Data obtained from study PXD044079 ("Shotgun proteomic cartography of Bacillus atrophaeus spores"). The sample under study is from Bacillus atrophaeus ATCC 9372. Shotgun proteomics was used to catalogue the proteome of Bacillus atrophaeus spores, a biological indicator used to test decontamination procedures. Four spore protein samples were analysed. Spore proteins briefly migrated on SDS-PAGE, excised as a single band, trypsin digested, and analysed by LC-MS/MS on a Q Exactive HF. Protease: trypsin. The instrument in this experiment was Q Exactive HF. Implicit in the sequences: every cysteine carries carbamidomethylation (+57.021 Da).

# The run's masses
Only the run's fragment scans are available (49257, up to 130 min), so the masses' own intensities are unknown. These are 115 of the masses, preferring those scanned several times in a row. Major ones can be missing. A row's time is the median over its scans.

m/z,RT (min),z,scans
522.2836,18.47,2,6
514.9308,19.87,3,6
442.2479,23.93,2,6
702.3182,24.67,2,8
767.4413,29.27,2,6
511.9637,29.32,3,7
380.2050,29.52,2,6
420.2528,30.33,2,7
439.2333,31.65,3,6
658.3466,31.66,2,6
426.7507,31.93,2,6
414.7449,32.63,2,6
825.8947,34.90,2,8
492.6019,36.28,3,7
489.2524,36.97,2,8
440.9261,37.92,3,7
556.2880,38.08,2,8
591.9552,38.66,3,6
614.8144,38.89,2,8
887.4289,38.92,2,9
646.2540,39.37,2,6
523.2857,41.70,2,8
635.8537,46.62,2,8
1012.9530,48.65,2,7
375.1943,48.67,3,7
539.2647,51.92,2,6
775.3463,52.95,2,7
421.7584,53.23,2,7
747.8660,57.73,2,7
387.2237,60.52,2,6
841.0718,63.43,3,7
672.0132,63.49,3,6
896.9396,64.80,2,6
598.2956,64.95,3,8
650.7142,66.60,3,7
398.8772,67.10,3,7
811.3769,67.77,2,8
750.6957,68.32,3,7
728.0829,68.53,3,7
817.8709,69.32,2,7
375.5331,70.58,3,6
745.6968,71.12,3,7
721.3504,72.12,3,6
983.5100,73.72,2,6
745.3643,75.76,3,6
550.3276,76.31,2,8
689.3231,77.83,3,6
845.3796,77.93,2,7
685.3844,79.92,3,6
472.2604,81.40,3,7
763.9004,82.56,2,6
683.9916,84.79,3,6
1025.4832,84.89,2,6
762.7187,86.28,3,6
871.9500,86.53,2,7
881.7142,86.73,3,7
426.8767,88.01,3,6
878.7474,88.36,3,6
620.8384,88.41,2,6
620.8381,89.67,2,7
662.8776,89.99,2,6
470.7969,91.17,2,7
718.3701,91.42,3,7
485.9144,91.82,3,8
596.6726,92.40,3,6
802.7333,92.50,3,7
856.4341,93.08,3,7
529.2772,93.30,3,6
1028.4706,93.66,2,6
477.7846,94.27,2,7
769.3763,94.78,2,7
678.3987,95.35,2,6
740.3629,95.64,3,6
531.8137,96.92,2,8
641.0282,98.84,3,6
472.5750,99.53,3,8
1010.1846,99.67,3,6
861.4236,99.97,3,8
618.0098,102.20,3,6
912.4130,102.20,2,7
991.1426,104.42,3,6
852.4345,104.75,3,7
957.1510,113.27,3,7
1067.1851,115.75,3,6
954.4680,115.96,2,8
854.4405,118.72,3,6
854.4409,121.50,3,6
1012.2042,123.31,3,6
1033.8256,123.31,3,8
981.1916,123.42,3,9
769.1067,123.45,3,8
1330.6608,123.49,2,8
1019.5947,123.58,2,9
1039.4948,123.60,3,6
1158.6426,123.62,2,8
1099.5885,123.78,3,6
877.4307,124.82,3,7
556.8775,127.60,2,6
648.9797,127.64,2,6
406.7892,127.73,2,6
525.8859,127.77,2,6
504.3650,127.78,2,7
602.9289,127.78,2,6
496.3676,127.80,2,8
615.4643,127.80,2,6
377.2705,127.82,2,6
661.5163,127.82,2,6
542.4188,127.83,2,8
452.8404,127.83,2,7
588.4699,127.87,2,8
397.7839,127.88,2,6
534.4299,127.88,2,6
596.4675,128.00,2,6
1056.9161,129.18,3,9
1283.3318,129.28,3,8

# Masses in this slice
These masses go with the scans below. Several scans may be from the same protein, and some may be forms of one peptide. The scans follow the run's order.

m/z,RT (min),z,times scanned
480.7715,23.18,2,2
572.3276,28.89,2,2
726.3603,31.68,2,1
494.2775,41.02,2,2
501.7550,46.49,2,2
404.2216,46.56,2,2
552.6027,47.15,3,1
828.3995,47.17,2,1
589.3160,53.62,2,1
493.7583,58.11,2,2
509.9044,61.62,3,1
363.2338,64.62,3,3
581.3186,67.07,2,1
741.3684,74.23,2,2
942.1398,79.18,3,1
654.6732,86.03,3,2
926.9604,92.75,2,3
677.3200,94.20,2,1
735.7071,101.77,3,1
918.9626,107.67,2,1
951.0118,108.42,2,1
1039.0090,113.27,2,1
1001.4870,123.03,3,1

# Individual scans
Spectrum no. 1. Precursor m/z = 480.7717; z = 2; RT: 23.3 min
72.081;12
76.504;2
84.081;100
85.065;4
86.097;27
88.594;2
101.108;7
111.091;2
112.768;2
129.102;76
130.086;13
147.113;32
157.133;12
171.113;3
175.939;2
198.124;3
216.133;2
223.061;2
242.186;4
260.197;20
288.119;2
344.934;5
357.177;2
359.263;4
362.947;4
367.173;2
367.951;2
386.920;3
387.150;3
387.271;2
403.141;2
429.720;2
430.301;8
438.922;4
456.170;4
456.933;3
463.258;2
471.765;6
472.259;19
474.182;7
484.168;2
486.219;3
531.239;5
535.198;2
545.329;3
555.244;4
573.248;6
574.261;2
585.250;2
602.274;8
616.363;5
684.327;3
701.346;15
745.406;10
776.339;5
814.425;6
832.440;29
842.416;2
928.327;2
Candidate: KSEADAVLK (99%)
Fragment matches:
147.113: y1 +K
260.197: y2 +L
359.263: y3 +V
430.301: y4 +A
545.329: y5 +D
616.363: y6 +A
745.406: y7 +E
832.440: y8 +S
216.133: b2 +KS
531.239: b5 +EAD
602.274: b6 +A
701.346: b7 +V
814.425: b8 +L
129.102: y1-H2O
130.086: y1-NH3
242.186: y2-H2O
198.124: b2-H2O
585.250: b6-NH3
684.327: b7-NH3
101.108: a1
471.765: p-H2O^2+
472.259: p-NH3^2+
171.113: int(AV)
288.119: int(SEA)
357.177: int(ADAV)
387.150: int(EADA)
403.141: int(SEAD)
72.081: imm(V)
84.081: imm(K-NH3)
86.097: imm(L/I)

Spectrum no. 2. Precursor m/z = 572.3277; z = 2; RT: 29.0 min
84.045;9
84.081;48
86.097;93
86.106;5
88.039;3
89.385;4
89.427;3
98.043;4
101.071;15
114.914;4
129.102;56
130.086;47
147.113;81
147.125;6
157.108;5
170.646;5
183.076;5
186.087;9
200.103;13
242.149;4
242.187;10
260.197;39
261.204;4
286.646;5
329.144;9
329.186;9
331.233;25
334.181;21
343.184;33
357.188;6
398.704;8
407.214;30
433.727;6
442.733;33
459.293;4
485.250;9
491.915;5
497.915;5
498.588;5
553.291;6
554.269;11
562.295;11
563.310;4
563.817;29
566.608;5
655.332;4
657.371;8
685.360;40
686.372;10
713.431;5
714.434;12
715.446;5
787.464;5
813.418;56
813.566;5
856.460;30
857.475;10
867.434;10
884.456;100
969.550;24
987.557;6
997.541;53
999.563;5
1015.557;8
Candidate: RAEQSLQALK (99%)
Fragment matches:
147.113: y1 +K
260.197: y2 +L
331.233: y3 +A
459.293: y4 +Q
787.464: y7 +QSL
987.557: y9 +AE
357.188: b3 +RAE
485.250: b4 +Q
286.646: b5^2+ +S
685.360: b6 +L
343.184: b6^2+
813.418: b7 +Q
407.214: b7^2+
884.456: b8 +A
442.733: b8^2+
997.541: b9 +L
129.102: y1-H2O
130.086: y1-NH3
242.187: y2-H2O
554.269: b5-H2O
334.181: b6-H2O^2+
398.704: b7-NH3^2+
867.434: b8-NH3
433.727: b8-H2O^2+
657.371: a6
856.460: a8
969.550: a9
563.817: p-NH3^2+
200.103: int(QA)
242.149: int(LQ)
329.144: int(AEQ)
84.045: imm(E-H2O)
84.081: imm(K-NH3)
86.097: imm(L/I)
101.071: imm(Q)

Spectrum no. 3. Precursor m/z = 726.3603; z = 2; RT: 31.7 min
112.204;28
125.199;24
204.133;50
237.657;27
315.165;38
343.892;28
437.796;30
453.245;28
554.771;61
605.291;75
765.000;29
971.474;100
Candidate: LETHGPNELQEGK (90%)
Fragment matches:
204.133: y2 +GK
971.474: y9
554.771: y10^2+ +H
605.291: y11^2+ +T
315.165: y3-H2O

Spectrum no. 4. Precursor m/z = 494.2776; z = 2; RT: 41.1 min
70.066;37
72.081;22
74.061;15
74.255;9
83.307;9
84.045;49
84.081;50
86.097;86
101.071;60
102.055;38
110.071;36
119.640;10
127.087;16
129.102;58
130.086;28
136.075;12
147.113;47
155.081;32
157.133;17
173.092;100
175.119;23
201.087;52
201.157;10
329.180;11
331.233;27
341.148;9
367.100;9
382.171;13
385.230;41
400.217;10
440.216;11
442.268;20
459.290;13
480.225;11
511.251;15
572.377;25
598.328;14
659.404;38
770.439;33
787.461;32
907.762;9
Against scan 2, this peptide measures about 156.10 Da lighter. The peaks in common include that scan's y1, y3, y4 and y7. Moved by the same mass: scan 2's b3 to 201.087 (b2 here).
Candidate: AEQSLQALK (99%)
Fragment matches:
147.113: y1 +K
331.233: y3 +AL
459.290: y4 +Q
572.377: y5 +L
659.404: y6 +S
787.461: y7 +Q
201.087: b2 +AE
129.102: y1-H2O
130.086: y1-NH3
442.268: y4-NH3
770.439: y7-NH3
385.230: y7-H2O^2+
511.251: b5-H2O
173.092: a2
329.180: int(QSL)
400.217: int(SLQA)
84.045: imm(E-H2O)
84.081: imm(K-NH3)
86.097: imm(L/I)
101.071: imm(Q)
102.055: imm(E)

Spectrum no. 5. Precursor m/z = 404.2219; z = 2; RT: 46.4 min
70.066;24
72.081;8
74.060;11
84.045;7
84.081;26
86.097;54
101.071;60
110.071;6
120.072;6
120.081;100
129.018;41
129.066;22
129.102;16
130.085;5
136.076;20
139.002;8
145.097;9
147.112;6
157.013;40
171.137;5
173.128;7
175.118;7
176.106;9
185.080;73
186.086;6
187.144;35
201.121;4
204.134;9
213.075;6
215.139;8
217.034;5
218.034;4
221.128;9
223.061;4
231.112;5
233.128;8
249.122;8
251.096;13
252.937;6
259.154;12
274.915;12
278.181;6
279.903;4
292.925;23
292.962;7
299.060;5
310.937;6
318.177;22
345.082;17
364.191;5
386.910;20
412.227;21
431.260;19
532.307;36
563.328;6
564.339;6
Candidate: GAFTLNGK (99%)
Fragment matches:
147.112: y1 +K
204.134: y2 +G
318.177: y3 +N
431.260: y4 +L
532.307: y5 +T
129.066: b2 +GA
129.102: y1-H2O
130.085: y1-NH3
101.071: a2
74.060: imm(T)
84.081: imm(K-NH3)
86.097: imm(L/I)
120.081: imm(F)

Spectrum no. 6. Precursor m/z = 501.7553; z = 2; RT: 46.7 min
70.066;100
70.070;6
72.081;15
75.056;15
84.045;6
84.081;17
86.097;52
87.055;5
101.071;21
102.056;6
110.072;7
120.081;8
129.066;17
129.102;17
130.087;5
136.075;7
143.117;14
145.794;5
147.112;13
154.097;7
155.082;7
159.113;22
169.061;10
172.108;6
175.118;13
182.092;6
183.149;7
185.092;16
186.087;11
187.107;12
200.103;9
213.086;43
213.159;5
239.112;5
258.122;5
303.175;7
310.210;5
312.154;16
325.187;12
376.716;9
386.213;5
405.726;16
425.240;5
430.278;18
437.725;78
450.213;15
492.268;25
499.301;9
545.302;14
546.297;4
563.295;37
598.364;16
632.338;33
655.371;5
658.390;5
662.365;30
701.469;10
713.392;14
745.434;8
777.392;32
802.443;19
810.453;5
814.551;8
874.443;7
Candidate: GAPDVLM[Oxidation]QR (99%)
Fragment matches:
175.118: y1 +R
303.175: y2 +Q
450.213: y3 +M[Oxidation]
563.295: y4 +L
662.365: y5 +V
777.392: y6 +D
874.443: y7 +P
437.725: y7^2+
129.066: b2 +GA
386.213: y3-CH4SO
499.301: y4-CH4SO
598.364: y5-CH4SO
713.392: y6-CH4SO
405.726: y7-CH4SO^2+
101.071: a2
185.092: int(PD-CO)
213.086: int(PD)
213.159: int(VL)
312.154: int(PDV)
425.240: int(PDVL)
70.066: imm(P)
72.081: imm(V)
84.045: imm(Q-NH3)
86.097: imm(L/I)

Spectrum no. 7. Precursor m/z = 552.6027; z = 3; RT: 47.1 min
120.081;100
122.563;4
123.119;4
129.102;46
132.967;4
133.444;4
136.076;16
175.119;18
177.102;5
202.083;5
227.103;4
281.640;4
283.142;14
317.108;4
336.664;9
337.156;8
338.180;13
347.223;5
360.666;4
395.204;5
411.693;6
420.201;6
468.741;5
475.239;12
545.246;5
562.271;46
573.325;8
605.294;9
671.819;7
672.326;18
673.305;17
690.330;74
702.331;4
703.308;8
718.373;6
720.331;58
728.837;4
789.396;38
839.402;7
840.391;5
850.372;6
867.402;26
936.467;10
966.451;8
Candidate: KAGFSNDFVQSHYR (99%)
Fragment matches:
175.119: y1 +R
338.180: y2 +Y
475.239: y3 +H
562.271: y4 +S
281.640: y4^2+
690.330: y5 +Q
789.396: y6 +V
395.204: y6^2+
936.467: y7 +F
468.741: y7^2+
728.837: y12^2+
605.294: b6
720.331: b7 +D
360.666: b7^2+
867.402: b8 +F
966.451: b9 +V
545.246: y4-NH3
672.326: y5-H2O
673.305: y5-NH3
336.664: y5-H2O^2+
337.156: y5-NH3^2+
120.081: b3-H2O^2+
702.331: b7-H2O
703.308: b7-NH3
850.372: b8-NH3
839.402: a8
202.083: int(SN)
317.108: int(SND)
136.076: imm(Y)

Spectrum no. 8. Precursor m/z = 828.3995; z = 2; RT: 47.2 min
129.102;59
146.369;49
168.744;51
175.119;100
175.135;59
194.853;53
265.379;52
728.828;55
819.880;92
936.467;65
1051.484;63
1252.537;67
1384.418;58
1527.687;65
The same neutral mass as scan 7, in a different charge state and at about the same time. Recurring here: that scan's y1, y7 and y12^2+.
Candidate: KAGFSNDFVQSHYR (90%)
Fragment matches:
175.119: y1 +R
936.467: y7
1051.484: y8 +D
728.828: y12^2+
1527.687: y13 +A
819.880: p-NH3^2+

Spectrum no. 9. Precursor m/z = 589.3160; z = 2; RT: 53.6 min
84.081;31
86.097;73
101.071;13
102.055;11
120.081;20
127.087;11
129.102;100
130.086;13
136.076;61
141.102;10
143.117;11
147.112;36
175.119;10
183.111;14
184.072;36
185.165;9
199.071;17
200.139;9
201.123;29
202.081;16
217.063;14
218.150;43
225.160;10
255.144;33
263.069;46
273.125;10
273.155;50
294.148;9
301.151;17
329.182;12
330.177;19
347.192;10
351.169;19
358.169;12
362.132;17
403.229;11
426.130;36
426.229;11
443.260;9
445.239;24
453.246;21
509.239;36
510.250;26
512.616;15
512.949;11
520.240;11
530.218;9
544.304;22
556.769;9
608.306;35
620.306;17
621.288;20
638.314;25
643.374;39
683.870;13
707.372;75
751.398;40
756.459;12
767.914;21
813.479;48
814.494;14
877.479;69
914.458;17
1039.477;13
Candidate: GSGVGIVVGTGM[Oxidation]K (99%)
Fragment matches:
147.112: y1 +K
294.148: y2 +M[Oxidation]
351.169: y3 +G
509.239: y5 +GT
608.306: y6 +V
707.372: y7 +V
877.479: y9 +GI
202.081: b3 +GSG
301.151: b4 +V
358.169: b5 +G
129.102: y1-H2O
130.086: y1-NH3
445.239: y5-CH4SO
544.304: y6-CH4SO
643.374: y7-CH4SO
756.459: y8-CH4SO
813.479: y9-CH4SO
184.072: b3-H2O
453.246: b6-H2O
273.155: a4
330.177: a5
84.081: imm(K-NH3)
86.097: imm(L/I)
Another precursor seems to contribute: M[Oxidation]DYIQYEAK, charge 2, m/z 588.77; its peaks: y2 218.150, b2 263.069, y3 347.192, b3 426.130, y5 638.314, y6 751.398, y7 914.458

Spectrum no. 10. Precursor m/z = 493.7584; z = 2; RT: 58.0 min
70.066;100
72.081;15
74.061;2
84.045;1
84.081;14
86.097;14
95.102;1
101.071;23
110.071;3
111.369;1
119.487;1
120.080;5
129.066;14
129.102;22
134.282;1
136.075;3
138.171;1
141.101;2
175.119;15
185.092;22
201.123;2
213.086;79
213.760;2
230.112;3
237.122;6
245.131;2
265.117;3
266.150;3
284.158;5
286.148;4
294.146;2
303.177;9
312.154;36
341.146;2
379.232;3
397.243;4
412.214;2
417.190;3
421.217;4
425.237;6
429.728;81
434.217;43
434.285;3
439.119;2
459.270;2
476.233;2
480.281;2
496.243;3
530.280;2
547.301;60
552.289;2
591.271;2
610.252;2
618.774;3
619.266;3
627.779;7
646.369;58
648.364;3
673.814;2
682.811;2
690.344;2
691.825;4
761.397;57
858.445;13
Against scan 6, this peptide measures about 15.99 Da lighter. Recurring here: scan 6's b2, y1 and y2. Moved by the same mass: scan 6's y3 to 434.217, y4 to 547.301, y5 to 646.369, y6 to 761.397, y7 to 858.445.
Candidate: GAPDVLMQR (99%)
Fragment matches:
175.119: y1 +R
303.177: y2 +Q
434.217: y3 +M
547.301: y4 +L
646.369: y5 +V
761.397: y6 +D
858.445: y7 +P
429.728: y7^2+
129.066: b2 +GA
341.146: b4 +PD
286.148: y2-NH3
417.190: y3-NH3
530.280: y4-NH3
421.217: y7-NH3^2+
101.071: a2
185.092: int(PD-CO)
213.086: int(PD)
245.131: int(LM)
312.154: int(PDV)
425.237: int(PDVL)
70.066: imm(P)
72.081: imm(V)
84.045: imm(Q-NH3)
86.097: imm(L/I)

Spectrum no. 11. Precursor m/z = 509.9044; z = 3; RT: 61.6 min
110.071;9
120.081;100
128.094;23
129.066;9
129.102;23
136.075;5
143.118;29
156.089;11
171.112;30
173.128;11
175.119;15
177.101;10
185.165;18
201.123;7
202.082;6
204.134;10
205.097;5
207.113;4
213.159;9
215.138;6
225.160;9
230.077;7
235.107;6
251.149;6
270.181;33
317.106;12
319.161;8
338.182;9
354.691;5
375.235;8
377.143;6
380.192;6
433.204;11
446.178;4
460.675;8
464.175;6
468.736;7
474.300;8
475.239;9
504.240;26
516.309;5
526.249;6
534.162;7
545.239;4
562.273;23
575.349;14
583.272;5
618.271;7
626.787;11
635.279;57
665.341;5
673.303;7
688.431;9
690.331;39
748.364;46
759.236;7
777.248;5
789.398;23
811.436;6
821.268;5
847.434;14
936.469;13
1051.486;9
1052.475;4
Compared with scan 8, the neutral mass is about 128.09 Da lighter. Recurring here: scan 8's y1, y7 and y8.
Candidate: AGFSNDFVQSHYR (99%)
Fragment matches:
175.119: y1 +R
338.182: y2 +Y
475.239: y3 +H
562.273: y4 +S
690.331: y5 +Q
789.398: y6 +V
936.469: y7 +F
468.736: y7^2+
1051.486: y8 +D
526.249: y8^2+
583.272: y9^2+ +N
626.787: y10^2+ +S
129.066: b2 +AG
545.239: y4-NH3
673.303: y5-NH3
618.271: y10-NH3^2+
317.106: int(SND)
377.143: int(NDF)
464.175: int(FSND)
110.071: imm(H)
120.081: imm(F)
136.075: imm(Y)
Another precursor seems to contribute: GLVIMANDGK, charge 2, m/z 509.27; its peaks: b2 171.112, y2 204.134, b3 270.181, y3 319.161, y4 433.204, y5 504.240, y6 635.279, y7 748.364, y8 847.434

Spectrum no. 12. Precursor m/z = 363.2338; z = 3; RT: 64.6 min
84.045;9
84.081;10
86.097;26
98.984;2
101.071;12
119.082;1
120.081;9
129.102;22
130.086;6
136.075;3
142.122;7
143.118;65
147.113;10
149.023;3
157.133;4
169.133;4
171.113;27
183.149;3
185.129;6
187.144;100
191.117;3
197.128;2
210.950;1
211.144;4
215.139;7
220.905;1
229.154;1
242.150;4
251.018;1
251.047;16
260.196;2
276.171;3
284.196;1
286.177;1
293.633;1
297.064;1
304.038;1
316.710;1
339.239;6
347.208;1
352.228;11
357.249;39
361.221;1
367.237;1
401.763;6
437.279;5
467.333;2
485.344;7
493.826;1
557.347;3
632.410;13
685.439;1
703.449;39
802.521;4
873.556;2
Candidate: TIAVAFKPLK (99%)
Fragment matches:
147.113: y1 +K
260.196: y2 +L
357.249: y3 +P
485.344: y4 +K
632.410: y5 +F
316.710: y5^2+
703.449: y6 +A
352.228: y6^2+
802.521: y7 +V
401.763: y7^2+
873.556: y8 +A
437.279: y8^2+
493.826: y9^2+ +I
215.139: b2 +TI
286.177: b3 +A
129.102: y1-H2O
130.086: y1-NH3
339.239: y3-H2O
467.333: y4-H2O
197.128: b2-H2O
367.237: b4-H2O
187.144: a2
143.118: int(AV-CO)
157.133: int(IA-CO)
171.113: int(AV)
183.149: int(PL-CO)
185.129: int(IA)
211.144: int(PL)
242.150: int(AVA)
276.171: int(FK)
284.196: int(IAV)
347.208: int(AFK)
84.081: imm(K-NH3)
86.097: imm(L/I)
120.081: imm(F)

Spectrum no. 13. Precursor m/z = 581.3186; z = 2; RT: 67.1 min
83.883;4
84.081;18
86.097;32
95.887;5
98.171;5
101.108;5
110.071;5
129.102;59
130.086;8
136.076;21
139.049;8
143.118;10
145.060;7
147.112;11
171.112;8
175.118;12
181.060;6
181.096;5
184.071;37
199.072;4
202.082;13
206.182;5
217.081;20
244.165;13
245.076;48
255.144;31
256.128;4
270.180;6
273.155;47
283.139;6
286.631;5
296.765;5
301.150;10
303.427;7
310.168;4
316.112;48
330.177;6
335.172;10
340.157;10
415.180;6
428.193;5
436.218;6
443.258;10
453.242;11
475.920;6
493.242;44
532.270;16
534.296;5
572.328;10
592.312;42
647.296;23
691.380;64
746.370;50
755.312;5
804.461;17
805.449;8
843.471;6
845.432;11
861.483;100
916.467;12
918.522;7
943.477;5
Compared with scan 9, this peptide measures about 15.99 Da lighter. Shared peaks include that scan's b3, b4 and y1. Moved by the same mass: that scan's y3 to 335.172, y5 to 493.242, y6 to 592.312, y7 to 691.380, y9 to 861.483.
Candidate: GSGVGIVVGTGMK (99%)
Fragment matches:
147.112: y1 +K
335.172: y3 +GM
436.218: y4 +T
493.242: y5 +G
592.312: y6 +V
691.380: y7 +V
804.461: y8 +I
861.483: y9 +G
145.060: b2 +GS
202.082: b3 +G
301.150: b4 +V
129.102: y1-H2O
130.086: y1-NH3
843.471: y9-H2O
184.071: b3-H2O
283.139: b4-H2O
340.157: b5-H2O
453.242: b6-H2O
273.155: a4
143.118: int(GI-CO)
171.112: int(GI)
270.180: int(VGI)
84.081: imm(K-NH3)
86.097: imm(L/I)
101.108: imm(K)

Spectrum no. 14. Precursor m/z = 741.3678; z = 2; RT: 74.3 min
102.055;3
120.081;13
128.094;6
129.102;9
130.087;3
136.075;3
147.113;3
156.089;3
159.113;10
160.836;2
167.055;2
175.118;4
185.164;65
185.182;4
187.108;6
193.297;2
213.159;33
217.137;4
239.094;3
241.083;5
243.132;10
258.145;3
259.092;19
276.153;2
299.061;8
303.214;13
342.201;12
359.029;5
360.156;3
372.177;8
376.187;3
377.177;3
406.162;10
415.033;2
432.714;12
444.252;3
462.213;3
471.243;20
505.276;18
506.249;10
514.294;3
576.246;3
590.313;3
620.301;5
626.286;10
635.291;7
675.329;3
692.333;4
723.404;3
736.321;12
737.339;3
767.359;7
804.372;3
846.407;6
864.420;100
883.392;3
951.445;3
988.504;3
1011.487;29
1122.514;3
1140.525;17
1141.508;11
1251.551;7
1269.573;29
Candidate: VIEEFPFDSDRK (99%)
Fragment matches:
147.113: y1 +K
303.214: y2 +R
505.276: y4 +SD
620.301: y5 +D
767.359: y6 +F
864.420: y7 +P
432.714: y7^2+
1011.487: y8 +F
506.249: y8^2+
1140.525: y9 +E
1269.573: y10 +E
635.291: y10^2+
213.159: b2 +VI
342.201: b3 +E
471.243: b4 +E
129.102: y1-H2O
130.087: y1-NH3
846.407: y7-H2O
1122.514: y9-H2O
1251.551: y10-H2O
626.286: y10-H2O^2+
185.164: a2
241.083: int(EE-H2O)
243.132: int(IE)
259.092: int(EE)
360.156: int(PFD)
372.177: int(IEE)
406.162: int(EEF)
102.055: imm(E)
120.081: imm(F)

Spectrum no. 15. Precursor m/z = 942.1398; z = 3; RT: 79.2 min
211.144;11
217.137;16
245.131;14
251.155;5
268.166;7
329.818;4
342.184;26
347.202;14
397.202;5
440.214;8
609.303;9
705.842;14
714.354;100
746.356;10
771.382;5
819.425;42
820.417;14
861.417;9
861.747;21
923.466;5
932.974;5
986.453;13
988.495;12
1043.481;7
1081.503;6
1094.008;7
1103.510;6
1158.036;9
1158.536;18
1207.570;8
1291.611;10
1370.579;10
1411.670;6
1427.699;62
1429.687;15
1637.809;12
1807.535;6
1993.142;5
Candidate: KLPAVETLGCASIICSDKTGTMTQNK as its M+1 isotope (60%)
Fragment matches:
1370.579: y12
986.453: y18^2+
1158.036: y21^2+ +ETL
1207.570: y22^2+ +V
1291.611: y24^2+ +PA
861.417: y24^3+
861.747: y24^3+ isotope
1158.536: y21^2+ isotope

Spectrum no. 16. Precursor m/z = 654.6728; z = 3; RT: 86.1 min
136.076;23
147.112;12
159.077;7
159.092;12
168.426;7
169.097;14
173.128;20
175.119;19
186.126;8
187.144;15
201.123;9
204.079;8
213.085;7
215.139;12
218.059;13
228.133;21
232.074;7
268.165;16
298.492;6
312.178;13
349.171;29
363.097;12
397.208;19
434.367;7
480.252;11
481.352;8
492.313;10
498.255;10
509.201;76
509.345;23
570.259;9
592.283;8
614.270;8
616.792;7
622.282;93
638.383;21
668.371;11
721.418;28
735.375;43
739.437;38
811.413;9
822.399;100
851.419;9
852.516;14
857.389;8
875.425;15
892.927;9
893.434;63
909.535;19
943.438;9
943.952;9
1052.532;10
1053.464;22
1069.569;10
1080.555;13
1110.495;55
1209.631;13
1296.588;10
Candidate: KLPAVETLGCASIICSDK (99%)
Fragment matches:
147.112: y1 +K
349.171: y3 +SD
509.201: y4 +C
622.282: y5 +I
735.375: y6 +I
822.399: y7 +S
893.434: y8 +A
1053.464: y9 +C
1110.495: y10 +G
509.345: b5
638.383: b6 +E
739.437: b7 +T
852.516: b8 +L
909.535: b9 +G
1069.569: b10 +C
875.425: y8-H2O
492.313: b5-NH3
721.418: b7-H2O
1052.532: b10-NH3
1209.631: b12-H2O
481.352: a5
159.077: int(AS)
169.097: int(PA)
173.128: int(SI-CO)
187.144: int(TL-CO)
201.123: int(SI)
204.079: int(CA-CO)
215.139: int(TL)
218.059: int(GC)
232.074: int(CA)
268.165: int(PAV)
363.097: int(CSD)
397.208: int(PAVE)
498.255: int(PAVET)

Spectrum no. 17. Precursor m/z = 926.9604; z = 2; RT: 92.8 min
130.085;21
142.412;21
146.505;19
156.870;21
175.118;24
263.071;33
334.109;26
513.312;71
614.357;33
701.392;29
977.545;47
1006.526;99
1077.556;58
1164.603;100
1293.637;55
Candidate: IADM[Oxidation]LESAGTFSTPLQR (99%)
Fragment matches:
175.118: y1 +R
513.312: y4 +PLQ
614.357: y5 +T
701.392: y6 +S
1006.526: y9 +GTF
1077.556: y10 +A
1164.603: y11 +S
1293.637: y12 +E
263.071: int(DM[Oxidation])

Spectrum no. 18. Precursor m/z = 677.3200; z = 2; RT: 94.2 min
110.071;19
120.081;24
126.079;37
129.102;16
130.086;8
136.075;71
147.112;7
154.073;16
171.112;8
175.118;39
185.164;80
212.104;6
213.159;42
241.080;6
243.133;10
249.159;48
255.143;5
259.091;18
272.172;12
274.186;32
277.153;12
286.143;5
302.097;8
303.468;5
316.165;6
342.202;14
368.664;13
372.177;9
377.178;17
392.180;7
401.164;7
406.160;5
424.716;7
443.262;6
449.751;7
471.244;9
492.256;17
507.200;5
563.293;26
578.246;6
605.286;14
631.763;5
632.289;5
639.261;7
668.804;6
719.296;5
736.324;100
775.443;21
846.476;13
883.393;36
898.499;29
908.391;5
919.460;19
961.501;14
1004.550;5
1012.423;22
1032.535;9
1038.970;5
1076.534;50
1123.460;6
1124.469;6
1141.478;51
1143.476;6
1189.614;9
Compared with scan 14, the neutral mass is about 128.10 Da lighter. Recurring here: that scan's b2, b3 and b4. Shifted by that mass, divided by the ion's charge: scan 14's y2 to 175.118 (y1 here), y4 to 377.178 (y3 here), y7 to 736.324 (y6 here), y7^2+ to 368.664 (y6^2+ here), y8 to 883.393 (y7 here).
Candidate: VIEEFPFDSDR (99%)
Fragment matches:
175.118: y1 +R
377.178: y3 +SD
736.324: y6 +PFD
368.664: y6^2+
883.393: y7 +F
1141.478: y9 +EE
213.159: b2 +VI
342.202: b3 +E
471.244: b4 +E
719.296: y6-NH3
1123.460: y9-H2O
185.164: a2
668.804: p-NH3^2+
241.080: int(EE-H2O)
243.133: int(IE)
259.091: int(EE)
372.177: int(IEE)
406.160: int(EEF)
120.081: imm(F)
1124.469: y9-H2O isotope
Another precursor seems to contribute: YLDDAVLAGYPR, charge 2, m/z 676.85; its peaks: y2 272.172, b2 277.153, b3 392.180, y4 492.256, y5 563.293, b5 578.246, y7 775.443, y8 846.476, y10 1076.534, y11 1189.614

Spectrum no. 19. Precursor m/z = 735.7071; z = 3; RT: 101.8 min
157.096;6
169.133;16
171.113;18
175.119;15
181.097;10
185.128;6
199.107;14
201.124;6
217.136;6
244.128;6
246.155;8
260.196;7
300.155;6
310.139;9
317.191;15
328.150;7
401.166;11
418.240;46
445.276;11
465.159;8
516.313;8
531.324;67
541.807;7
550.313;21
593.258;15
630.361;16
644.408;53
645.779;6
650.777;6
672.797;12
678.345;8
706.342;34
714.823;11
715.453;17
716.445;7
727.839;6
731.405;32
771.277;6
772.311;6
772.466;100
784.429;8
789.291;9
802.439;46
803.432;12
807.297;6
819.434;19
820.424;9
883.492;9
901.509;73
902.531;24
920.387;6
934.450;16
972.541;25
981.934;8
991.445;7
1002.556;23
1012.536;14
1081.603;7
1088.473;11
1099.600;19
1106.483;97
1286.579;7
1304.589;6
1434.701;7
Candidate: KDGEYILDGDPTEGALLTAAR (99%)
Fragment matches:
175.119: y1 +R
246.155: y2 +A
317.191: y3 +A
418.240: y4 +T
531.324: y5 +L
644.408: y6 +L
715.453: y7 +A
772.466: y8 +G
901.509: y9 +E
1002.556: y10 +T
1099.600: y11 +P
550.313: y11^2+
244.128: b2 +KD
593.258: b5 +GEY
706.342: b6 +I
819.434: b7 +L
934.450: b8 +D
1106.483: b10 +GD
1304.589: b12 +PT
883.492: y9-H2O
1081.603: y11-H2O
1088.473: b10-H2O
1286.579: b12-H2O
678.345: a6
171.113: int(PT-CO)
181.097: int(PT-H2O)
185.128: int(AL)
199.107: int(PT)
310.139: int(PTE-H2O)
328.150: int(PTE)
401.166: int(LDGD)
465.159: int(DGEY)

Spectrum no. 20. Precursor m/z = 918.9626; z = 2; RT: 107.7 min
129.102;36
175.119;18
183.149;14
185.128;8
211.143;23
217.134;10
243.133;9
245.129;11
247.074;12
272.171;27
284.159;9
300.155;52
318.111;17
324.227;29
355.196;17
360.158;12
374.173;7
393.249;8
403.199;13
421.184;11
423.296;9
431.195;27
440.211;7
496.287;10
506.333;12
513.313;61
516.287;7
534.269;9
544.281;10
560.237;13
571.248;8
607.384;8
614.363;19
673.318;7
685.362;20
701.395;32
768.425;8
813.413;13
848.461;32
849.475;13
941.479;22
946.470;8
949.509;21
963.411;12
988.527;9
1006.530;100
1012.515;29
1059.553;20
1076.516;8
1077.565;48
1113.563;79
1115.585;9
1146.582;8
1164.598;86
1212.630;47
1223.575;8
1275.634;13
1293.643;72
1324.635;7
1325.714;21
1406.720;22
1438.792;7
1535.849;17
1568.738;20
Relative to scan 17, this peptide measures about 16.00 Da lighter. The peaks in common include that scan's y1, y4, y5, y6, y9, y10, y11 and y12.
Candidate: IADMLESAGTFSTPLQR (99%)
Fragment matches:
175.119: y1 +R
513.313: y4 +PLQ
614.363: y5 +T
701.395: y6 +S
848.461: y7 +F
949.509: y8 +T
1006.530: y9 +G
1077.565: y10 +A
1164.598: y11 +S
1293.643: y12 +E
1406.720: y13 +L
185.128: b2 +IA
300.155: b3 +D
431.195: b4 +M
544.281: b5 +L
673.318: b6 +E
496.287: y4-NH3
988.527: y9-H2O
1059.553: y10-H2O
1146.582: y11-H2O
1275.634: y12-H2O
403.199: a4
516.287: a5
183.149: int(PL-CO)
211.143: int(PL)
243.133: int(LE)
245.129: int(ML)
247.074: int(DM)
318.111: int(ADM)
360.158: int(DML)
374.173: int(MLE)
Another precursor seems to contribute: TSLPLLVTAQQGLNEPR, charge 2, m/z 919.01; its peaks: y2 272.171, y6 685.362, y8 941.479, y9 1012.515, y10 1113.563, y11 1212.630, y12 1325.714, y13 1438.792, y14 1535.849

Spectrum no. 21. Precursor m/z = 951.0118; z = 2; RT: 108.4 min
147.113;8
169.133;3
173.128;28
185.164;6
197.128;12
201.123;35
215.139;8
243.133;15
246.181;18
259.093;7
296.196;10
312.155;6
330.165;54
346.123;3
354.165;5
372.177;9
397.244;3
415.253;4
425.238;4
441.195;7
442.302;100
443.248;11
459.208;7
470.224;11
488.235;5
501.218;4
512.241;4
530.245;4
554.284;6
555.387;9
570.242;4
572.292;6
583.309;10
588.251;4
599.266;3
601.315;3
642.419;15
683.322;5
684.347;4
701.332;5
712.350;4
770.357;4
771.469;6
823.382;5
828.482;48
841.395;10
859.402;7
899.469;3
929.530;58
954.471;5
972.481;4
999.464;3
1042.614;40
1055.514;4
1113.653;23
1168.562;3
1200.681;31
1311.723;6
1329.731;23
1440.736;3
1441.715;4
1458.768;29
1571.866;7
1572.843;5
Candidate: SLEIEESALTGESLPVVK (99%)
Fragment matches:
147.113: y1 +K
246.181: y2 +V
442.302: y4 +PV
555.387: y5 +L
642.419: y6 +S
828.482: y8 +GE
929.530: y9 +T
1042.614: y10 +L
1113.653: y11 +A
1200.681: y12 +S
1329.731: y13 +E
1458.768: y14 +E
1571.866: y15 +I
201.123: b2 +SL
330.165: b3 +E
443.248: b4 +I
572.292: b5 +E
701.332: b6 +E
859.402: b8 +SA
972.481: b9 +L
1311.723: y13-H2O
312.155: b3-H2O
425.238: b4-H2O
554.284: b5-H2O
683.322: b6-H2O
770.357: b7-H2O
841.395: b8-H2O
954.471: b9-H2O
1055.514: b10-H2O
1441.715: b14-H2O
173.128: a2
415.253: a4
169.133: int(PV-CO)
197.128: int(PV)
215.139: int(LT)
243.133: int(LE)
259.093: int(EE)
296.196: int(PVV)
346.123: int(EES)
354.165: int(EIE-H2O)
372.177: int(EIE)
397.244: int(SLPV)
459.208: int(IEES)
501.218: int(EIEE)

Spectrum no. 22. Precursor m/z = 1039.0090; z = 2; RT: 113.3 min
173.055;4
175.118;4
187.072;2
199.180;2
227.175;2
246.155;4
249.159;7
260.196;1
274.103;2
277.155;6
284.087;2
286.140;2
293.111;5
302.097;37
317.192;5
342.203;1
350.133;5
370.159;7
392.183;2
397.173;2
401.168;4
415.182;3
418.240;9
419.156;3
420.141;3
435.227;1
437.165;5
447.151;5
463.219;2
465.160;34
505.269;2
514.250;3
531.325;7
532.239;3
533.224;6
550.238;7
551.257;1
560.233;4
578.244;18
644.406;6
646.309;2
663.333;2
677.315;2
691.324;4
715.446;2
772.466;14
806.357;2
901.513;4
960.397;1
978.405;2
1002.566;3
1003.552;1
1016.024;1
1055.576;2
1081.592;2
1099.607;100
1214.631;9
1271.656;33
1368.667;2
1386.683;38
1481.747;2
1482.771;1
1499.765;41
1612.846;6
Relative to scan 19, the neutral mass is about 128.10 Da lighter. The peaks in common include scan 19's y3, y4, y5, y6, y7, y8, y9 and y11. Moved by the same mass: scan 19's b5 to 465.160 (b4 here), b6 to 578.244 (b5 here), b7 to 691.324 (b6 here), b8 to 806.357 (b7 here), b10 to 978.405 (b9 here).
Candidate: DGEYILDGDPTEGALLTAAR (99%)
Fragment matches:
175.118: y1 +R
246.155: y2 +A
317.192: y3 +A
418.240: y4 +T
531.325: y5 +L
644.406: y6 +L
715.446: y7 +A
772.466: y8 +G
901.513: y9 +E
1099.607: y11 +PT
1214.631: y12 +D
1271.656: y13 +G
1386.683: y14 +D
1499.765: y15 +L
1612.846: y16 +I
173.055: b2 +DG
302.097: b3 +E
465.160: b4 +Y
578.244: b5 +I
691.324: b6 +L
806.357: b7 +D
978.405: b9 +GD
1081.592: y11-H2O
1368.667: y14-H2O
1481.747: y15-H2O
284.087: b3-H2O
447.151: b4-H2O
560.233: b5-H2O
960.397: b9-H2O
274.103: a3
437.165: a4
663.333: a6
187.072: int(GE)
199.180: int(IL-CO)
227.175: int(IL)
249.159: int(YI-CO)
277.155: int(YI)
286.140: int(LDG)
293.111: int(EY)
342.203: int(ILD)
350.133: int(GEY)
401.168: int(LDGD)
463.219: int(GEYI)

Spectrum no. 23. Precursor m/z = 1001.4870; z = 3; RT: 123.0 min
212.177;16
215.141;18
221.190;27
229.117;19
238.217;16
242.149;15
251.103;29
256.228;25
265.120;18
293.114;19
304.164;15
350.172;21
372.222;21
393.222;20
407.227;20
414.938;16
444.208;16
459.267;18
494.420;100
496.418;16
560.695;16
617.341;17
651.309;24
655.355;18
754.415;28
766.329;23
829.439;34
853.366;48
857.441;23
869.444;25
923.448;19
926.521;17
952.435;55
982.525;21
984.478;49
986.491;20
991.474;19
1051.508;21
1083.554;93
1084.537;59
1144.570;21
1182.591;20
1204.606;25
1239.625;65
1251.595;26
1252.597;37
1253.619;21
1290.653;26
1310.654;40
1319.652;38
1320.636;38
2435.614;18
Candidate: IMDGQMLNELSSEELAGVVDDVYVFAR as its M+2 isotope (90%)
Fragment matches:
393.222: y3 +FAR
655.355: y5 +YV
754.415: y6 +V
869.444: y7 +D
984.478: y8 +D
1083.554: y9 +V
1182.591: y10 +V
1239.625: y11 +G
1310.654: y12 +A
242.149: int(LAG)
444.208: int(NELS)

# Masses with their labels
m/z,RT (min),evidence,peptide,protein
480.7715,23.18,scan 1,KSEADAVLK,P-type calcium transport ATPase (A0ABN3ZBE9)
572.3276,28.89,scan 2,RAEQSLQALK,P-type calcium transport ATPase (A0ABN3ZBE9)
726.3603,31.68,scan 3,LETHGPNELQEGK,P-type calcium transport ATPase (A0ABN3ZBE9)
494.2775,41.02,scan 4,AEQSLQALK,P-type calcium transport ATPase (A0ABN3ZBE9)
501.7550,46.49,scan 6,GAPDVLM[Oxidation]QR,P-type calcium transport ATPase (A0ABN3ZBE9)
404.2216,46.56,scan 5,GAFTLNGK,P-type calcium transport ATPase (A0ABN3ZBE9)
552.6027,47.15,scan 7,KAGFSNDFVQSHYR,P-type calcium transport ATPase (A0ABN3ZBE9)
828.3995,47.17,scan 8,KAGFSNDFVQSHYR,P-type calcium transport ATPase (A0ABN3ZBE9)
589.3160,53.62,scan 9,GSGVGIVVGTGM[Oxidation]K,P-type calcium transport ATPase (A0ABN3ZBE9)
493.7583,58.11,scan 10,GAPDVLMQR,P-type calcium transport ATPase (A0ABN3ZBE9)
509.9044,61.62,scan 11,AGFSNDFVQSHYR,P-type calcium transport ATPase (A0ABN3ZBE9)
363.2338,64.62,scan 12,TIAVAFKPLK,P-type calcium transport ATPase (A0ABN3ZBE9)
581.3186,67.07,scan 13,GSGVGIVVGTGMK,P-type calcium transport ATPase (A0ABN3ZBE9)
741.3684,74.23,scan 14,VIEEFPFDSDRK,P-type calcium transport ATPase (A0ABN3ZBE9)
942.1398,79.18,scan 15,KLPAVETLGCASIICSDKTGTMTQNK as its M+1 isotope (uncertain),"P-type calcium transport ATPase (A0ABN3ZBE9), if the peptide is right"
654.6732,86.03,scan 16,KLPAVETLGCASIICSDK,P-type calcium transport ATPase (A0ABN3ZBE9)
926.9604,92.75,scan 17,IADM[Oxidation]LESAGTFSTPLQR,P-type calcium transport ATPase (A0ABN3ZBE9)
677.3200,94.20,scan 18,VIEEFPFDSDR,P-type calcium transport ATPase (A0ABN3ZBE9)
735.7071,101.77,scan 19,KDGEYILDGDPTEGALLTAAR,P-type calcium transport ATPase (A0ABN3ZBE9)
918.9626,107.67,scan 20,IADMLESAGTFSTPLQR,P-type calcium transport ATPase (A0ABN3ZBE9)
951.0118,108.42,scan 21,SLEIEESALTGESLPVVK,P-type calcium transport ATPase (A0ABN3ZBE9)
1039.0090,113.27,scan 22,DGEYILDGDPTEGALLTAAR,P-type calcium transport ATPase (A0ABN3ZBE9)
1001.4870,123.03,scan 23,IMDGQMLNELSSEELAGVVDDVYVFAR as its M+2 isotope,P-type calcium transport ATPase (A0ABN3ZBE9)

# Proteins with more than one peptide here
- Scans 1, 2, 3, 4, 5, 6, 7, 8, 9, 10, 11, 12, 13, 14, 16, 17, 18, 19, 20, 21, 22 and 23: 18 peptides of P-type calcium transport ATPase (BATR1942_05620, A0ABN3ZBE9). These scans cover residues 32-44, 100-109, 157-174, 202-214, 220-236, 310-327, 359-366, 394-440, 459-467, 485-493, 502-511 and 582-608 of its 890 residues. Scan 15 may belong here too.